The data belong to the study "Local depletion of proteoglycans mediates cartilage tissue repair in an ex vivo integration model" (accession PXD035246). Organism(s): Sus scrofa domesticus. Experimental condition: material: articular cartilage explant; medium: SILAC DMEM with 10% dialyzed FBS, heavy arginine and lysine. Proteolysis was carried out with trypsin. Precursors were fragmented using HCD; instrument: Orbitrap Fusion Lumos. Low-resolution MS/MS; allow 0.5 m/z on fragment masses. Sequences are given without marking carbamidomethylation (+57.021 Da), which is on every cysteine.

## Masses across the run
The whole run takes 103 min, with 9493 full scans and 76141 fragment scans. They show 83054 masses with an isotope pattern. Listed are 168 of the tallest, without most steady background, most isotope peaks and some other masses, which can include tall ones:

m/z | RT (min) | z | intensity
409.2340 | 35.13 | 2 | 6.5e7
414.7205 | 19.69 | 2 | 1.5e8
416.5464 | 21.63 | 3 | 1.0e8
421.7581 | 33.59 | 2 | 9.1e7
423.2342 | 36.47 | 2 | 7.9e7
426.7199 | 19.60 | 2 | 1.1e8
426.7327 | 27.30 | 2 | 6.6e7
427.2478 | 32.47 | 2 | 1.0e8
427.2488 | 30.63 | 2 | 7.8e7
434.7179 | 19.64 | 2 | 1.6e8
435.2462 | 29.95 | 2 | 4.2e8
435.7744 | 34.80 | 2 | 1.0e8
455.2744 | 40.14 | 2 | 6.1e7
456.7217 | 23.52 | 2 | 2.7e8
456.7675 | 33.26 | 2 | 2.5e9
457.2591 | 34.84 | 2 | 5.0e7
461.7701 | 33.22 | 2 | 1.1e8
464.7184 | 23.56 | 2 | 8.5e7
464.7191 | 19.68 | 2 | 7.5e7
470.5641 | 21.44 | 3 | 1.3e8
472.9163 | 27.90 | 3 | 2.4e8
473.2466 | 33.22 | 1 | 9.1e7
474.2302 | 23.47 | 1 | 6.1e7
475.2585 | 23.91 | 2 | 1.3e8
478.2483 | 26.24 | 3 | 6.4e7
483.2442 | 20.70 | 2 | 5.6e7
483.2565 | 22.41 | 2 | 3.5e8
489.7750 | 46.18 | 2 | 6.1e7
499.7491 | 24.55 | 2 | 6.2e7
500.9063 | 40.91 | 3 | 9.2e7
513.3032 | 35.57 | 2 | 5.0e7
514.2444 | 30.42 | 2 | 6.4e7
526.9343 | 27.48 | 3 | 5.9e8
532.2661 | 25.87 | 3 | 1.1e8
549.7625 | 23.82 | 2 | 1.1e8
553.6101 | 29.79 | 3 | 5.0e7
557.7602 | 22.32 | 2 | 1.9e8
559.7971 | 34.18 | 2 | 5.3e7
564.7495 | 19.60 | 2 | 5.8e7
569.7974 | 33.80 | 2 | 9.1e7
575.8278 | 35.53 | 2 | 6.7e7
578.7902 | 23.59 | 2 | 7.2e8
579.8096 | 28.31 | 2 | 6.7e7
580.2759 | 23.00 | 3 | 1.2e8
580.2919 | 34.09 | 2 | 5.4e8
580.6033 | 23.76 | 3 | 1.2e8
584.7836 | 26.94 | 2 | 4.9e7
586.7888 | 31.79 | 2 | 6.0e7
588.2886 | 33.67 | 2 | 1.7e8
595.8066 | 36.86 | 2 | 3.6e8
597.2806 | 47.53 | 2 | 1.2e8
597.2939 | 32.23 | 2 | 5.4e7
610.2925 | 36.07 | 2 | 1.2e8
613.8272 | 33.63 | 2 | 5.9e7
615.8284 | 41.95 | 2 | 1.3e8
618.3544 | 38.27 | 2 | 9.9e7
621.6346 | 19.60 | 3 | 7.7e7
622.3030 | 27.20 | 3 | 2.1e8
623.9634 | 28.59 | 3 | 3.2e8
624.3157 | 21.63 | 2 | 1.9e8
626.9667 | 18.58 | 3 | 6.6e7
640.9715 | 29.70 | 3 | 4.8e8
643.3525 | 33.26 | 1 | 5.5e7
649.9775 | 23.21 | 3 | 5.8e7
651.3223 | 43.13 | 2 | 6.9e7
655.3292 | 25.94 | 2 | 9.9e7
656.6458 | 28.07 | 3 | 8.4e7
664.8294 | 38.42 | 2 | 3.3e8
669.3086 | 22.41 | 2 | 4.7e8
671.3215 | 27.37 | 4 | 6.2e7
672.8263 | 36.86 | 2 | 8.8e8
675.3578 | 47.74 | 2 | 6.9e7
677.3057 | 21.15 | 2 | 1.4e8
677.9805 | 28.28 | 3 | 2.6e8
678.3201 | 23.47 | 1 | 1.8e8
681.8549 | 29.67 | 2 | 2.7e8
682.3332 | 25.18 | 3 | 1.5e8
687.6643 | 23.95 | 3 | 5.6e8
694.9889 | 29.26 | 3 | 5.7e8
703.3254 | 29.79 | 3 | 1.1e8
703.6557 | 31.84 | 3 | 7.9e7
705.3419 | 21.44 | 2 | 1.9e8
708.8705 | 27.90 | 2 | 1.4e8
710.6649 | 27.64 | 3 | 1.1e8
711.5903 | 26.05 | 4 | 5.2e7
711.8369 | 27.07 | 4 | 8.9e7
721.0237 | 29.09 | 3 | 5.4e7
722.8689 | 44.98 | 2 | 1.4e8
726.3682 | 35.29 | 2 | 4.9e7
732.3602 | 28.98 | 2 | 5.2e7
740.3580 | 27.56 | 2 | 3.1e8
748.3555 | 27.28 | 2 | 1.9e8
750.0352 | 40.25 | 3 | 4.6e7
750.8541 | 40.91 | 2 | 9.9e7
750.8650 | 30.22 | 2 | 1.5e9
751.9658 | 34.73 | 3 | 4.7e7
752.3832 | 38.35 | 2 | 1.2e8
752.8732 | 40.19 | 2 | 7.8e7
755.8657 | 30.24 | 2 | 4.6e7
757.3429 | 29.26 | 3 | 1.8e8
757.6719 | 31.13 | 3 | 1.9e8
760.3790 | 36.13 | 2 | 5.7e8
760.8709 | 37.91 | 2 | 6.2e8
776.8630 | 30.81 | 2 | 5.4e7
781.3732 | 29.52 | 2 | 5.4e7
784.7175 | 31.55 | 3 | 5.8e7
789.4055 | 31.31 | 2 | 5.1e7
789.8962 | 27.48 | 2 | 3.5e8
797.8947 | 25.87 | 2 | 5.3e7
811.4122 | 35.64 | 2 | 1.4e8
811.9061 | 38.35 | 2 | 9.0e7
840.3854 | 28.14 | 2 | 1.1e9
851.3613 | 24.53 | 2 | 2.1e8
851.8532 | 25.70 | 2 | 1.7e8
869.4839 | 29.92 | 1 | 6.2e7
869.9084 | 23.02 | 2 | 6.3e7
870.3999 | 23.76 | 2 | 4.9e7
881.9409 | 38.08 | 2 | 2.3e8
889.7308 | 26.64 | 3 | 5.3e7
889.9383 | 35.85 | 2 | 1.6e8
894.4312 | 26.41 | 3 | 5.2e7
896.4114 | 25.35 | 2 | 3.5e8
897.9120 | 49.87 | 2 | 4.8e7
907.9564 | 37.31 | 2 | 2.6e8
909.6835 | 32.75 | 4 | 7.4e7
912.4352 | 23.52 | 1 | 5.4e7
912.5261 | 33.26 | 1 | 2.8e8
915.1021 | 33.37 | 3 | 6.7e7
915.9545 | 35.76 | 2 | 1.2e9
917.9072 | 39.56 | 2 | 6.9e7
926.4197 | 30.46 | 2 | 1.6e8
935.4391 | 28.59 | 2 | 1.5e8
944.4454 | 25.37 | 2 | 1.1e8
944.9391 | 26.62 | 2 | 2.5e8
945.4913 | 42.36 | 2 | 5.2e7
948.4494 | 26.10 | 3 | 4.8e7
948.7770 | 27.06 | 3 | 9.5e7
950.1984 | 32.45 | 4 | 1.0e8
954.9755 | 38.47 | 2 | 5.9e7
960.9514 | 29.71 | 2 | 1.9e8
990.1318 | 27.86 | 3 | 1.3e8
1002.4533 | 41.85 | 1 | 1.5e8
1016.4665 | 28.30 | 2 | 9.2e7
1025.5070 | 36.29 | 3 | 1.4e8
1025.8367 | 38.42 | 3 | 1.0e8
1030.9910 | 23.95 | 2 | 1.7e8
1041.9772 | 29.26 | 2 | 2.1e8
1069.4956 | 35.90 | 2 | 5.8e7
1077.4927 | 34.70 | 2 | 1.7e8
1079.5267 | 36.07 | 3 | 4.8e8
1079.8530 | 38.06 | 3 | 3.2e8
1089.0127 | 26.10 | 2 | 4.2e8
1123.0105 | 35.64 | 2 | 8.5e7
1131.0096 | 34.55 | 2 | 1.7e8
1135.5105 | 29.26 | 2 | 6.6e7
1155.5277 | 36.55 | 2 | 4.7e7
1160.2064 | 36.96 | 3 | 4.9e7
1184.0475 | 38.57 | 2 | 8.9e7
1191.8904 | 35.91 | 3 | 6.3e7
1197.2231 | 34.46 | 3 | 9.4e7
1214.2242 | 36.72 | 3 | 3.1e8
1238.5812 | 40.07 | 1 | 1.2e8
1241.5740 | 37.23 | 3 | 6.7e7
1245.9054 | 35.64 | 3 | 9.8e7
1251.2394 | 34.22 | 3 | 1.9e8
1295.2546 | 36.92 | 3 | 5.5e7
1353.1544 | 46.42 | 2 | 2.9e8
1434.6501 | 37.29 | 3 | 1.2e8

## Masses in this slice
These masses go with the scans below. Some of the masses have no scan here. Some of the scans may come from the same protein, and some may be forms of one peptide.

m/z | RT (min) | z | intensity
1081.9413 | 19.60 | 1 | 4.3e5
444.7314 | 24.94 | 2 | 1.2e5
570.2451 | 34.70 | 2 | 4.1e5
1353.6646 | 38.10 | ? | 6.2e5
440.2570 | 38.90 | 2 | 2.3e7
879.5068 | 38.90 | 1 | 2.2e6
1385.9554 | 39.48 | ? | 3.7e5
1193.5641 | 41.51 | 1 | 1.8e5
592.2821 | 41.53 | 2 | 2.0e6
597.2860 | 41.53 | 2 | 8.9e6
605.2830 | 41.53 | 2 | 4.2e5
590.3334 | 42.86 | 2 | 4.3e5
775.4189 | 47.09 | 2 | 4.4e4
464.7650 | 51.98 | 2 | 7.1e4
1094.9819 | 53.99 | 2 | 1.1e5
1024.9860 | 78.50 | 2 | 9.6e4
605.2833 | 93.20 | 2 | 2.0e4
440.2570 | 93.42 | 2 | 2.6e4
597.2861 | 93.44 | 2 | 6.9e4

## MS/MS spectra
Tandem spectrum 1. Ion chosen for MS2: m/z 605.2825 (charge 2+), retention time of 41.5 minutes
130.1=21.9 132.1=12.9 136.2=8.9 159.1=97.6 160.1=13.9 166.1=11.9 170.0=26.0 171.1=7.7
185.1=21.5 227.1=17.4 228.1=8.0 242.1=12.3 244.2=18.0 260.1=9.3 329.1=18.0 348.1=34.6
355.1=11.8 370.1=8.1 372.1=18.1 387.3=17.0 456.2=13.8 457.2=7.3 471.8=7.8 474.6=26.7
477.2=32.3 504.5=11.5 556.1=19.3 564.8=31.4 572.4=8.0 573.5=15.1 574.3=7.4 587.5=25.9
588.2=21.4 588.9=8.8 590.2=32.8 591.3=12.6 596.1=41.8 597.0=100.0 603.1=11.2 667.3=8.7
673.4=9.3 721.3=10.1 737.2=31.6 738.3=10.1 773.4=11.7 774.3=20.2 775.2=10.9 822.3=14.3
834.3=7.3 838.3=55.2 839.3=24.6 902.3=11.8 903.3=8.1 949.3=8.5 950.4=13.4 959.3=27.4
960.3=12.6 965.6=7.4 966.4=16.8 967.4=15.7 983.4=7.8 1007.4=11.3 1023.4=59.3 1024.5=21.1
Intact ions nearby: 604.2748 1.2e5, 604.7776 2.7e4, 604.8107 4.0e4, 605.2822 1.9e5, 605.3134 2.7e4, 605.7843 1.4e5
Peak labels: 185.1 y1; 348.1 y2; 477.2 y3; 590.2 y4; 737.2 y5; 838.3 y6; 966.4 y7; 1023.4 y8; 372.1 b3; 572.4 y4-H2O; 949.3 y7-NH3; 355.1 b3-NH3; 603.1 b5-NH3; 1007.4 b8-H2O; 834.3 a7; 596.1 p-H2O^2; 591.3 y4+i; 738.3 y5+i; 839.3 y6+i; 1024.5 y8+i
Peptide: WGQTM[Oxidation]IEYR[Label:13C(6)15N(4)] (firm)
Protein: Collagen type II alpha 1 chain (COL2A1, A0A8D0WGK8)

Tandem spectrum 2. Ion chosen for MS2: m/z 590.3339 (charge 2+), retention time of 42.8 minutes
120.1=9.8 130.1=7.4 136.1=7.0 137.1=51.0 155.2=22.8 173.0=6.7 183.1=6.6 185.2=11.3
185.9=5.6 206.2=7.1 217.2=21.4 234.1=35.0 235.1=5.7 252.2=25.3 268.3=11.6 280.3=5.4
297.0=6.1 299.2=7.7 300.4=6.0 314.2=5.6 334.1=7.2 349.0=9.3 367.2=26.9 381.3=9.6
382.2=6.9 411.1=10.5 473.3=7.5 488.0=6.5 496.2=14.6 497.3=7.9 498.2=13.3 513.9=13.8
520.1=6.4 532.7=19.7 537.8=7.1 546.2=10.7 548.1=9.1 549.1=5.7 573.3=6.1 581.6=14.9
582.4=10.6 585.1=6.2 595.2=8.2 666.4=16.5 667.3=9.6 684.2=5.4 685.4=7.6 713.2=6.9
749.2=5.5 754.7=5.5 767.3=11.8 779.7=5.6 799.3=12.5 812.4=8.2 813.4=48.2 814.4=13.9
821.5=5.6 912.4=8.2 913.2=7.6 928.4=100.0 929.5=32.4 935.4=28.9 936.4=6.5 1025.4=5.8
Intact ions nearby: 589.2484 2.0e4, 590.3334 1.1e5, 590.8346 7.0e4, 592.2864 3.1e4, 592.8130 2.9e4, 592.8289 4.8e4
Peak labels: 155.2 y1; 268.3 y2; 381.3 y3; 595.2 y5; 666.4 y6; 813.4 y7; 928.4 y8; 532.7 y9^2; 252.2 b2; 367.2 b3; 585.1 b5; 684.2 b6; 799.3 b7; 912.4 b8; 1025.4 b9; 137.1 y1-H2O; 234.1 b2-H2O; 349.0 b3-H2O; 496.2 y4 or b4-H2O; 581.6 p-H2O^2; 120.1 F immonium; 814.4 y7+i; 929.5 y8+i
Peptide: DK[Label:13C(6)15N(2)]DFAVDIIK[Label:13C(6)15N(2)] (firm)
Protein: inorganic diphosphatase (PPA1, A0A8D1HDG6)

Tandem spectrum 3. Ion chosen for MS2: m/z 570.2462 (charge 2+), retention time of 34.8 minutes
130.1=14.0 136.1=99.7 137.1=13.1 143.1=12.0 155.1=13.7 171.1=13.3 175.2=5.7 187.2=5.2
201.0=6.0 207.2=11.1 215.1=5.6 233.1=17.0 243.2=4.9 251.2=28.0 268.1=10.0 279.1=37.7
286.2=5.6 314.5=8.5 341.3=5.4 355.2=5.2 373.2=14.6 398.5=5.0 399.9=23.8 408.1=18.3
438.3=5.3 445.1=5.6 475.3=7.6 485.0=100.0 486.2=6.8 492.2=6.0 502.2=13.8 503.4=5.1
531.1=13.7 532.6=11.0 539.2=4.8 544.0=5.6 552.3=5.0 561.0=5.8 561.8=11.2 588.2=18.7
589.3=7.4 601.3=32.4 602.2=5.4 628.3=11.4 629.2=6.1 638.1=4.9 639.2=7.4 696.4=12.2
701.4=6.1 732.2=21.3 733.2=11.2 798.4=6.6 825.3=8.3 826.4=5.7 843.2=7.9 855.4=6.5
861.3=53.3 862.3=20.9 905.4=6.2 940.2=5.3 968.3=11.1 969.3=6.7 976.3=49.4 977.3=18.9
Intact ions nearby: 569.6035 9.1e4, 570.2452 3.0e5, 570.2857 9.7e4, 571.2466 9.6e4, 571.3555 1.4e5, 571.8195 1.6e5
Peak labels: 155.1 y1; 286.2 y2; 373.2 y3; 502.2 y4; 601.3 y5; 732.2 y6; 861.3 y7; 976.3 y8; 279.1 b2; 408.1 b3; 539.2 b4; 638.1 b5; 268.1 y2-H2O; 355.2 y3-H2O; 843.2 y7-H2O; 251.2 a2; 503.4 y4+i; 602.2 y5+i; 733.2 y6+i; 862.3 y7+i; 977.3 y8+i
Peptide: YDEMVESMK[Label:13C(6)15N(2)] (firm)
Protein: 14-3-3 protein epsilon (A0A8D0V0K9)

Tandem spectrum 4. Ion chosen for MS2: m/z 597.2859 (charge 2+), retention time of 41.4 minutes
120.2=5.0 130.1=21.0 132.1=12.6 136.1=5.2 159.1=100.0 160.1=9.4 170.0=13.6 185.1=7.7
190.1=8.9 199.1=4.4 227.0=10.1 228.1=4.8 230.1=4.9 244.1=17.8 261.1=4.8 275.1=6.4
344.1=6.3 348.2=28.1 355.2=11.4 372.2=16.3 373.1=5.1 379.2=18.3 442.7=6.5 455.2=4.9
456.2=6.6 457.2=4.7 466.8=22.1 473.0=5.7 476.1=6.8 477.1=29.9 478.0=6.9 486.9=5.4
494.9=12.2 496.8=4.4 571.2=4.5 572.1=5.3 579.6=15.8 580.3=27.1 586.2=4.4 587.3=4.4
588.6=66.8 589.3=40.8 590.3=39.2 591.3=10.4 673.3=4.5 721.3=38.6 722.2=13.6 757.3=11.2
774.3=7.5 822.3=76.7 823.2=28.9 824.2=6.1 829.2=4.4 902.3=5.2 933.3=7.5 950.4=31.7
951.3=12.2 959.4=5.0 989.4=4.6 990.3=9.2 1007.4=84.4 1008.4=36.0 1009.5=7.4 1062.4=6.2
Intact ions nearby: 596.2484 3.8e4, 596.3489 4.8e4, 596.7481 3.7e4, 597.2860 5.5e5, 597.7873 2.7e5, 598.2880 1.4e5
Compared with scan 1, this peptide measures about 15.99 Da lighter. The peaks in common include scan 1's b3, y1, y2, y3 and y4. Shifted by that mass: scan 1's y5 to 721.3, y6 to 822.3, y7 to 950.4, y8 to 1007.4.
Peak labels: 185.1 y1; 348.2 y2; 477.1 y3; 590.3 y4; 721.3 y5; 822.3 y6; 950.4 y7; 1007.4 y8; 244.1 b2; 372.2 b3; 473.0 b4; 933.3 y7-NH3; 466.8 y7-H2O^2; 989.4 y8-H2O; 990.3 y8-NH3; 227.0 b2-NH3; 355.2 b3-NH3; 455.2 b4-H2O; 456.2 b4-NH3; 586.2 b5-H2O; 587.3 b5-NH3; 829.2 b7-NH3; 344.1 a3; 588.6 p-H2O^2; 589.3 p-NH3^2; 136.1 Y immonium; 373.1 b3+i; 478.0 y3+i; 591.3 y4+i; 722.2 y5+i; 823.2 y6+i; 951.3 y7+i; 1008.4 y8+i
Peptide: WGQTMIEYR[Label:13C(6)15N(4)] (firm)
Protein: Collagen type II alpha 1 chain (COL2A1, A0A8D0WGK8)

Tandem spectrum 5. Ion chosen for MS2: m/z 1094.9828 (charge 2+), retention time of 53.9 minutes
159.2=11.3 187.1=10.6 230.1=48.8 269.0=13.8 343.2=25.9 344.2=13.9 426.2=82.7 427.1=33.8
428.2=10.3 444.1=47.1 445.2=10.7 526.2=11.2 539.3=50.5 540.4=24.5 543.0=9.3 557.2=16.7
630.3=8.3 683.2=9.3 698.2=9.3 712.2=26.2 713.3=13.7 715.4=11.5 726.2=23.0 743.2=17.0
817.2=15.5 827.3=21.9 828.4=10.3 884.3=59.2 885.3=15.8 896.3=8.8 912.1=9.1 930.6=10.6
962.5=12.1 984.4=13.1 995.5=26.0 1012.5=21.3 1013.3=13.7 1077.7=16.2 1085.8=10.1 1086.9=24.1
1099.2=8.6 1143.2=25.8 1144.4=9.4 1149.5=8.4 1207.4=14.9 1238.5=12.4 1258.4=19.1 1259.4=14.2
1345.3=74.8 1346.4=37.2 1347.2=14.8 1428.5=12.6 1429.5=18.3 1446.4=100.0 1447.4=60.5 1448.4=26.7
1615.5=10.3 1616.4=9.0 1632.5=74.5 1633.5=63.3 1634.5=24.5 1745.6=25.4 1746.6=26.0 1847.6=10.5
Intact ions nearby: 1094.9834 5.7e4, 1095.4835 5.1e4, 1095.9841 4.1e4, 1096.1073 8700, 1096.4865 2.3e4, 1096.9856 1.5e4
Peak labels: 269.0 y2; 526.2 y4; 712.2 y6; 884.3 y8; 1012.5 y9; 1143.2 y10; 1258.4 y11; 1345.3 y12; 1446.4 y13; 1632.5 y14; 1745.6 y15; 230.1 b2; 343.2 b3; 444.1 b4; 557.2 b5; 743.2 b6; 1428.5 y13-H2O; 1429.5 y13-NH3; 1615.5 y14-NH3; 426.2 b4-H2O; 539.3 b5-H2O; 726.2 b6-NH3; 827.3 y7 or b7-NH3; 1085.8 p-H2O^2; 159.2 W immonium; 445.2 b4+i; 540.4 b5-H2O+i; 713.3 y6+i; 885.3 y8+i; 1259.4 y11+i; 1346.4 y12+i; 1447.4 y13+i; 1616.4 y14-NH3+i; 1633.5 y14+i; 1746.6 y15+i
Peptide: DNLTLWTSDMQGDGEEQNK[Label:13C(6)15N(2)] (firm)
Protein: a variant or close relative of 14-3-3 protein epsilon (A0A8D0V0K9)

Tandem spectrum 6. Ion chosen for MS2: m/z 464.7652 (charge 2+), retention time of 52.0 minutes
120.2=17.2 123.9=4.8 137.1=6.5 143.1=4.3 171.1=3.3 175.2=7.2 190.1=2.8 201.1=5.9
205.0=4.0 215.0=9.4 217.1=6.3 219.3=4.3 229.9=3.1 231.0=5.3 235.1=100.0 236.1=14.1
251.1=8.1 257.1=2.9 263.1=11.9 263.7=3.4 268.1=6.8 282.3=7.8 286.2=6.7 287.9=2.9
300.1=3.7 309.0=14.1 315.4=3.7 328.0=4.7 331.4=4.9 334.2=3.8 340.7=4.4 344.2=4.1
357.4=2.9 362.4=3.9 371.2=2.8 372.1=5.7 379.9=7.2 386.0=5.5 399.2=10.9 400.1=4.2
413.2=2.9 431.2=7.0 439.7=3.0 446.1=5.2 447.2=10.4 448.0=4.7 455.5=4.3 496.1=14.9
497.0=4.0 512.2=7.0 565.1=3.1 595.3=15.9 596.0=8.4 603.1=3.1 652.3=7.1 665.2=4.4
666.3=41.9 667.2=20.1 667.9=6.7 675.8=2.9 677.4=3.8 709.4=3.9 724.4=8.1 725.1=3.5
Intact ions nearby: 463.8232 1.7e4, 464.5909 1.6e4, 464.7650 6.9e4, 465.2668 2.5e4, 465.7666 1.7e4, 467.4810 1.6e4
Against scan 2, this peptide measures about 251.14 Da lighter. Shared peaks include scan 2's y2, y5 and y6.
Peak labels: 268.1 y2; 496.1 y4; 595.3 y5; 666.3 y6; 263.1 b2; 251.1 y2-NH3; 235.1 a2; 497.0 y4+i; 667.2 y6+i
Peptide: DFAVDIIK[Label:13C(6)15N(2)] (good)
Protein: inorganic diphosphatase (PPA1, A0A8D1HDG6)

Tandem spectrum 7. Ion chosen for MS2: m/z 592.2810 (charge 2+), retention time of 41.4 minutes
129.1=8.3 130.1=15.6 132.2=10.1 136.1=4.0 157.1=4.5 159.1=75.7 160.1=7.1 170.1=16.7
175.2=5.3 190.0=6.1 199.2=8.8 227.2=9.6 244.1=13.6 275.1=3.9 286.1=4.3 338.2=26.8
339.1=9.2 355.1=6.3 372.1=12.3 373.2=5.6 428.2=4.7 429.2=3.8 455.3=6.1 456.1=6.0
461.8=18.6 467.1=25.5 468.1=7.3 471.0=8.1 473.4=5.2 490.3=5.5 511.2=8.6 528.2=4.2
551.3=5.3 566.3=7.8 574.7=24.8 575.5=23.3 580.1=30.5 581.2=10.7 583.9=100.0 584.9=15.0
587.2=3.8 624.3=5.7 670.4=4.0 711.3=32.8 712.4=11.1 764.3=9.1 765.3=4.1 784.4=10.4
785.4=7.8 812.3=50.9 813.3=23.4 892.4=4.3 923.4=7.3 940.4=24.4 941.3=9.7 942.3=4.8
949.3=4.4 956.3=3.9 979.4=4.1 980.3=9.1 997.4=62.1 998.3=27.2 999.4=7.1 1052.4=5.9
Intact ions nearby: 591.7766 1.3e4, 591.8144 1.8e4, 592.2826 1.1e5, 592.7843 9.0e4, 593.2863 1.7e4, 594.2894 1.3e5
Relative to scan 4, the neutral mass is about 10.01 Da lighter. The peaks in common include that scan's b2 and b3. Shifted by that mass: scan 4's y2 to 338.2, y3 to 467.1, y4 to 580.1, y5 to 711.3, y6 to 812.3.
Peak labels: 338.2 y2; 467.1 y3; 580.1 y4; 711.3 y5; 812.3 y6; 940.4 y7; 471.0 y7^2; 997.4 y8; 244.1 b2; 372.1 b3; 157.1 y1-H2O; 923.4 y7-NH3; 461.8 y7-H2O^2; 979.4 y8-H2O; 980.3 y8-NH3; 355.1 b3-NH3; 455.3 b4-H2O; 587.2 b5-NH3; 136.1 Y immonium; 468.1 y3+i; 581.2 y4+i; 712.4 y5+i; 813.3 y6+i; 941.3 y7+i; 998.3 y8+i
Peptide: WGQTMIEYR (firm)
Protein: Collagen type II alpha 1 chain (COL2A1, A0A8D0WGK8)

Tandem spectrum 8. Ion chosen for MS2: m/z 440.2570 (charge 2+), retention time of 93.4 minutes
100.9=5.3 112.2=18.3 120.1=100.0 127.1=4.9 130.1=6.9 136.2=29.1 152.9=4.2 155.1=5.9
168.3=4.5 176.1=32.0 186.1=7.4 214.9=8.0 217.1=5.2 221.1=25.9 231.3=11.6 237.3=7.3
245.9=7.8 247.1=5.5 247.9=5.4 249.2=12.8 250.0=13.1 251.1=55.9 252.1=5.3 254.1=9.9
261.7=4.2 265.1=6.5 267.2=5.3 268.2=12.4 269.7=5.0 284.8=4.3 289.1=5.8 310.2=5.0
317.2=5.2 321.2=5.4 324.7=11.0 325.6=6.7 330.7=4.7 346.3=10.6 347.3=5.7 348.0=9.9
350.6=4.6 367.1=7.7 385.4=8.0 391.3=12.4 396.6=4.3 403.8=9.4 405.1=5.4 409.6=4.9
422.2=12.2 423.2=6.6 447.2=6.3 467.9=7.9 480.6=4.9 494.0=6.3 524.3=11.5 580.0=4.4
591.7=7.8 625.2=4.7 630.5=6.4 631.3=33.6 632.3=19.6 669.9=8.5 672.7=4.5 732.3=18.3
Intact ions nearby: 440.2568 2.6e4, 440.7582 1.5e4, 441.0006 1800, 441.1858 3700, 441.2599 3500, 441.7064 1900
Peak labels: 155.1 y1; 268.2 y2; 367.1 y3; 631.3 y5; 732.3 y6; 249.2 b2; 250.0 y2-H2O; 251.1 y2-NH3; 221.1 a2
Peptide: FTYTVLK[Label:13C(6)15N(2)] (firm)
Protein: Collagen type II alpha 1 chain (COL2A1, A0A8D0WGK8)

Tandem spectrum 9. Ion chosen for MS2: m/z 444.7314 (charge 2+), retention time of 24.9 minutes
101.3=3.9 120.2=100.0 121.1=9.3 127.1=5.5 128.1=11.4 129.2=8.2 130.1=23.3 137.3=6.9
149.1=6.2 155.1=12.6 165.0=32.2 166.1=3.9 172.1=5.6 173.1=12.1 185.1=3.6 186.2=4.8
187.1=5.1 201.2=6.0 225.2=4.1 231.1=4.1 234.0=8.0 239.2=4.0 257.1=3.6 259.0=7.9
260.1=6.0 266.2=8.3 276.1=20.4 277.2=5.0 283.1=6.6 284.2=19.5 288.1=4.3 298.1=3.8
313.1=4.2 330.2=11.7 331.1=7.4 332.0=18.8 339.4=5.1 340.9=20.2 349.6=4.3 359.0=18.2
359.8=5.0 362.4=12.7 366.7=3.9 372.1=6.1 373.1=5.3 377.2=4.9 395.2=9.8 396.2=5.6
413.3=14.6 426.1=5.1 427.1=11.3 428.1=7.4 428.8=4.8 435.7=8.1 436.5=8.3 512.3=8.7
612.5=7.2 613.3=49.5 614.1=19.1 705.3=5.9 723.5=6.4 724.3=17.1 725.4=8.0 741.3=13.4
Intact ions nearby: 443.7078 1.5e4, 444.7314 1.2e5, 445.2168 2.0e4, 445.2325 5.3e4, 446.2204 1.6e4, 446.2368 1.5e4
Peak labels: 155.1 y1; 284.2 y2; 413.3 y3; 512.3 y4; 613.3 y5; 741.3 y6; 276.1 b2; 377.2 b3; 266.2 y2-H2O; 395.2 y3-H2O; 362.4 y6-H2O^2; 259.0 b2-NH3; 435.7 p-H2O^2; 614.1 y5+i
Peptide: FQTVEEK[Label:13C(6)15N(2)] (firm)
Protein: Large ribosomal subunit protein uL3 (RPL3, Q29293)

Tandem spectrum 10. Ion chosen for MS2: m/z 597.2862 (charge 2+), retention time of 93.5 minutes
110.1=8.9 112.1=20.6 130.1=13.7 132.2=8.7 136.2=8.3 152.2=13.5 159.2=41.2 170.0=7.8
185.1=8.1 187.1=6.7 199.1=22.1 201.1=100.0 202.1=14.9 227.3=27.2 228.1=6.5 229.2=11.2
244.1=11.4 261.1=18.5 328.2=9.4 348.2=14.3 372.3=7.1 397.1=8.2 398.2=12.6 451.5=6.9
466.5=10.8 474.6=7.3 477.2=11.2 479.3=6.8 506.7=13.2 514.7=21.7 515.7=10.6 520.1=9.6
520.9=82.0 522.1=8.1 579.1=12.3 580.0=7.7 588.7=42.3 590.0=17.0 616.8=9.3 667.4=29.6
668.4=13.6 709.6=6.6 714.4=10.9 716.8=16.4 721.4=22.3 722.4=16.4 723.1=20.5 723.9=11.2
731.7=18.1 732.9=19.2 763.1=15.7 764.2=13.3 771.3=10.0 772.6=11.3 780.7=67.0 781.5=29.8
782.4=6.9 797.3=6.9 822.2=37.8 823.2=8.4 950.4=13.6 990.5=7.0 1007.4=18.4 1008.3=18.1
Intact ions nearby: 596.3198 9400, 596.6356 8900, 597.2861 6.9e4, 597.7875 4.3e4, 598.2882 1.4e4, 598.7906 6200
Same precursor as scan 4, but 52 min later. The peaks in common include scan 4's b3, y1, y2, y3, y5, y6, y7 and y8.
Peak labels: 185.1 y1; 348.2 y2; 477.2 y3; 721.4 y5; 822.2 y6; 950.4 y7; 1007.4 y8; 244.1 b2; 372.3 b3; 990.5 y8-NH3; 823.2 y6+i
Peptide: WGQTMIEYR[Label:13C(6)15N(4)] (firm)
Protein: Collagen type II alpha 1 chain (COL2A1, A0A8D0WGK8)

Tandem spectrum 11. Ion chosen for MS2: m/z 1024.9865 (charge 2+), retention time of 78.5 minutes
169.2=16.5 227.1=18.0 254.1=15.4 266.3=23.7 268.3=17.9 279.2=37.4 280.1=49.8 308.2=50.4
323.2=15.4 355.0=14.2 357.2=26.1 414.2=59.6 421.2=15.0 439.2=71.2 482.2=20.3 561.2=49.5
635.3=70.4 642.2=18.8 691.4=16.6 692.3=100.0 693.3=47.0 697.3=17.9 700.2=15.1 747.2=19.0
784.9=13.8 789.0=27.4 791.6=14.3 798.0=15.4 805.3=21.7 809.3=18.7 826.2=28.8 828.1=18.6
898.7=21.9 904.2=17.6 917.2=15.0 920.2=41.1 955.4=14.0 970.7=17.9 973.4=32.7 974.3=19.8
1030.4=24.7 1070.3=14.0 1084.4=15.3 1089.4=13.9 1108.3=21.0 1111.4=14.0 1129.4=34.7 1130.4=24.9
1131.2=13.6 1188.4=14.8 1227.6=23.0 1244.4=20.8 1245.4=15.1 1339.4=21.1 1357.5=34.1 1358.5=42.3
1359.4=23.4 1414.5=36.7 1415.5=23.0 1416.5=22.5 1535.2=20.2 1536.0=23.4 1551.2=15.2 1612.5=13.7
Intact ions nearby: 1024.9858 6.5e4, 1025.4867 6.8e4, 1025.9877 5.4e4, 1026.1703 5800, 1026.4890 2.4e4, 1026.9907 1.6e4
Peak labels: 279.2 y2; 439.2 y3; 635.3 y5; 692.3 y6; 805.3 y7; 920.2 y8; 697.3 b7; 826.2 b8; 973.4 b9; 1030.4 b10; 1129.4 b11; 1244.4 b12; 1357.5 b13; 1414.5 b14; 421.2 y3-H2O; 809.3 b8-NH3; 955.4 b9-H2O; 1111.4 b11-H2O; 1227.6 b12-NH3; 1339.4 b13-H2O; 693.3 y6+i; 974.3 b9+i; 1130.4 b11+i; 1245.4 b12+i; 1415.5 b14+i
Peptide: DIGGPEQEFGVDIGPVCFL (firm)
Protein: Collagen type II alpha 1 chain (COL2A1, A0A8D0WGK8)

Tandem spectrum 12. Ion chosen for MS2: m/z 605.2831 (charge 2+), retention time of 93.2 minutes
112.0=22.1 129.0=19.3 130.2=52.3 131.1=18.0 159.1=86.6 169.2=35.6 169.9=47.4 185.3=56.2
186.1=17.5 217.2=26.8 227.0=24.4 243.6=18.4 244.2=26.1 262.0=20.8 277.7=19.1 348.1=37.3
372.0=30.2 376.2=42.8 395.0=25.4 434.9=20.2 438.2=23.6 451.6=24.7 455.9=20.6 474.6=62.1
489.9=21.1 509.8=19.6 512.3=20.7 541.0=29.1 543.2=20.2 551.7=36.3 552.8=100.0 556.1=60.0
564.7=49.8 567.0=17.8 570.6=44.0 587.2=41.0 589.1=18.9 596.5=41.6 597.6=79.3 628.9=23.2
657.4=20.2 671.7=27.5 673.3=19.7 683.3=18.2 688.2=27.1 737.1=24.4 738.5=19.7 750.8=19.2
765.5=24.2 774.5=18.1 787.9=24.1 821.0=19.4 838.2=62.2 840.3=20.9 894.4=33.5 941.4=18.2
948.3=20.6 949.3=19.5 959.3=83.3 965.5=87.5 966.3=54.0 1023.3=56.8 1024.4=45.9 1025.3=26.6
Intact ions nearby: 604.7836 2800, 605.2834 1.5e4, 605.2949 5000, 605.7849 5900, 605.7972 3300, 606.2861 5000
Same precursor as scan 1, but 52 min later. The peaks in common include that scan's b3, y2, y5, y6, y7 and y8.
Peak labels: 348.1 y2; 737.1 y5; 838.2 y6; 966.3 y7; 1023.3 y8; 512.3 y8^2; 372.0 b3; 596.5 p-H2O^2; 1024.4 y8+i
Peptide: WGQTM[Oxidation]IEYR[Label:13C(6)15N(4)] (firm)
Protein: Collagen type II alpha 1 chain (COL2A1, A0A8D0WGK8)

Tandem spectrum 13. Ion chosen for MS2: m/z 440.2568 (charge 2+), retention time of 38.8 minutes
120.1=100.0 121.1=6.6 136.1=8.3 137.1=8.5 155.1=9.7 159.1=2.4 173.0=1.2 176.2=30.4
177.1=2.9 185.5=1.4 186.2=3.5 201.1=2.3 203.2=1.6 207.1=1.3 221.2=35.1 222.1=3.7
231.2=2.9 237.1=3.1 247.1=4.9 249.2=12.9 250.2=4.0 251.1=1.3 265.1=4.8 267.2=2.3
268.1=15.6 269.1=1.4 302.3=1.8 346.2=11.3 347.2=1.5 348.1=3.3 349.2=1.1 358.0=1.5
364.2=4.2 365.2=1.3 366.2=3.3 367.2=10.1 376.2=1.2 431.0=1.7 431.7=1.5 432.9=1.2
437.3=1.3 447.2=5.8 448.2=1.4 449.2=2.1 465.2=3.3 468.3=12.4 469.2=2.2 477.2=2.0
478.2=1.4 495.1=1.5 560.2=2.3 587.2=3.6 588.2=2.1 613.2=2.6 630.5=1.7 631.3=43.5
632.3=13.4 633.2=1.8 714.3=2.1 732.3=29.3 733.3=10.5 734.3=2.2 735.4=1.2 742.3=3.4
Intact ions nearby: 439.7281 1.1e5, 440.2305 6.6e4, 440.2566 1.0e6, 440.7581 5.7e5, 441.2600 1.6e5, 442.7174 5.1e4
Same precursor as scan 8, but 55 min earlier. Shared peaks include scan 8's b2, y1, y2, y3, y5 and y6.
Peak labels: 155.1 y1; 268.1 y2; 367.2 y3; 468.3 y4; 631.3 y5; 732.3 y6; 249.2 b2; 137.1 y1-H2O; 613.2 y5-H2O; 714.3 y6-H2O; 221.2 a2; 136.1 Y immonium; 469.2 y4+i; 632.3 y5+i; 733.3 y6+i
Peptide: FTYTVLK[Label:13C(6)15N(2)] (firm)
Protein: Collagen type II alpha 1 chain (COL2A1, A0A8D0WGK8)

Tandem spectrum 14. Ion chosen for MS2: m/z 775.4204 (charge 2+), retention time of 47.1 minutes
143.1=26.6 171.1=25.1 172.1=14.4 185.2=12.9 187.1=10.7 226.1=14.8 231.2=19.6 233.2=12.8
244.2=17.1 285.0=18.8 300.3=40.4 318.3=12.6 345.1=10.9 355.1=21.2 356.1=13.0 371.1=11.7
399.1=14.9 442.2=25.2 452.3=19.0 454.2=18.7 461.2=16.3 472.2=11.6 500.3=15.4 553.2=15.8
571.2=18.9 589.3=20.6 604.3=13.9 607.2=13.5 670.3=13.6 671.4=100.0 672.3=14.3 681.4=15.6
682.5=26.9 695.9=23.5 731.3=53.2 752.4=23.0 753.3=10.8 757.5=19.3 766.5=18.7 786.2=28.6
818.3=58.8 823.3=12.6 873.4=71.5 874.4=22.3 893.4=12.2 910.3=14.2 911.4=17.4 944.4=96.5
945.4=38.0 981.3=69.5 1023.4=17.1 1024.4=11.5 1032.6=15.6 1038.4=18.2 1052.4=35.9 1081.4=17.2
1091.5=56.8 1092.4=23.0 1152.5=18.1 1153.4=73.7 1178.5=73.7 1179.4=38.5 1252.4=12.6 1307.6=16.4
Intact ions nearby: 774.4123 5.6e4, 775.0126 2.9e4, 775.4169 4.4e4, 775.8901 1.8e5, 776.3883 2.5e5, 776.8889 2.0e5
Peak labels: 355.1 y3; 452.3 y4; 681.4 y7; 752.4 y8; 823.3 y9; 910.3 y10; 1023.4 y11; 1152.5 y12; 285.0 b3; 893.4 y10-NH3; 766.5 p-H2O^2; 753.3 y8+i; 1024.4 y11+i
Peptide: GNLLELSAAASAPAEK[Label:13C(6)15N(2)] (good)
Protein: von Willebrand factor A domain containing 1 (LOC100525876, A0A4X1WAA7)

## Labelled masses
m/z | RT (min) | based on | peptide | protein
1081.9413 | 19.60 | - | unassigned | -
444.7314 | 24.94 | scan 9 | FQTVEEK[Label:13C(6)15N(2)] | RPL3
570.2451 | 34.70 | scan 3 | YDEMVESMK[Label:13C(6)15N(2)] | 14-3-3 protein epsilon (A0A8D0V0K9)
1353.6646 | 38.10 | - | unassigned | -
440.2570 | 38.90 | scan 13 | FTYTVLK[Label:13C(6)15N(2)] | COL2A1
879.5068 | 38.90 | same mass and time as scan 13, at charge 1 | FTYTVLK[Label:13C(6)15N(2)] | COL2A1
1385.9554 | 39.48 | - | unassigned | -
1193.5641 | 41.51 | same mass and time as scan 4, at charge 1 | WGQTMIEYR[Label:13C(6)15N(4)] | COL2A1
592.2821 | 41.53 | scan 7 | WGQTMIEYR | COL2A1
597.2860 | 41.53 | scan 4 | WGQTMIEYR[Label:13C(6)15N(4)] | COL2A1
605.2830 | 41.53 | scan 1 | WGQTM[Oxidation]IEYR[Label:13C(6)15N(4)] | COL2A1
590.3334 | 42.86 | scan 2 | DK[Label:13C(6)15N(2)]DFAVDIIK[Label:13C(6)15N(2)] | PPA1
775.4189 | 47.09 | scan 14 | GNLLELSAAASAPAEK[Label:13C(6)15N(2)] | von Willebrand factor A domain containing 1 (A0A4X1WAA7)
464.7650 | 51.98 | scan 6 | DFAVDIIK[Label:13C(6)15N(2)] | PPA1
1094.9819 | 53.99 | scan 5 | DNLTLWTSDMQGDGEEQNK[Label:13C(6)15N(2)] | a variant or close relative of 14-3-3 protein epsilon (A0A8D0V0K9)
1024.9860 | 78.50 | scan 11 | DIGGPEQEFGVDIGPVCFL | COL2A1
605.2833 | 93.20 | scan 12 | WGQTM[Oxidation]IEYR[Label:13C(6)15N(4)] | COL2A1
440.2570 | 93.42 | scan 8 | FTYTVLK[Label:13C(6)15N(2)] | COL2A1
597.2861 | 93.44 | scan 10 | WGQTMIEYR[Label:13C(6)15N(4)] | COL2A1

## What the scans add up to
- Scans 1, 4, 7, 8, 10, 11, 12 and 13: 3 peptides of Collagen type II alpha 1 chain (COL2A1, A0A8D0WGK8). These scans cover residues 1429-1435, 1445-1453 and 1469-1487 of its 1487 residues.
- Scans 2 and 6: 2 peptides of inorganic diphosphatase (PPA1, A0A8D1HDG6). These scans cover residues 212-221 of its 292 residues.
- Scans 3 and 5: 2 peptides of 14-3-3 protein epsilon (A0A8D0V0K9) or of its close relatives.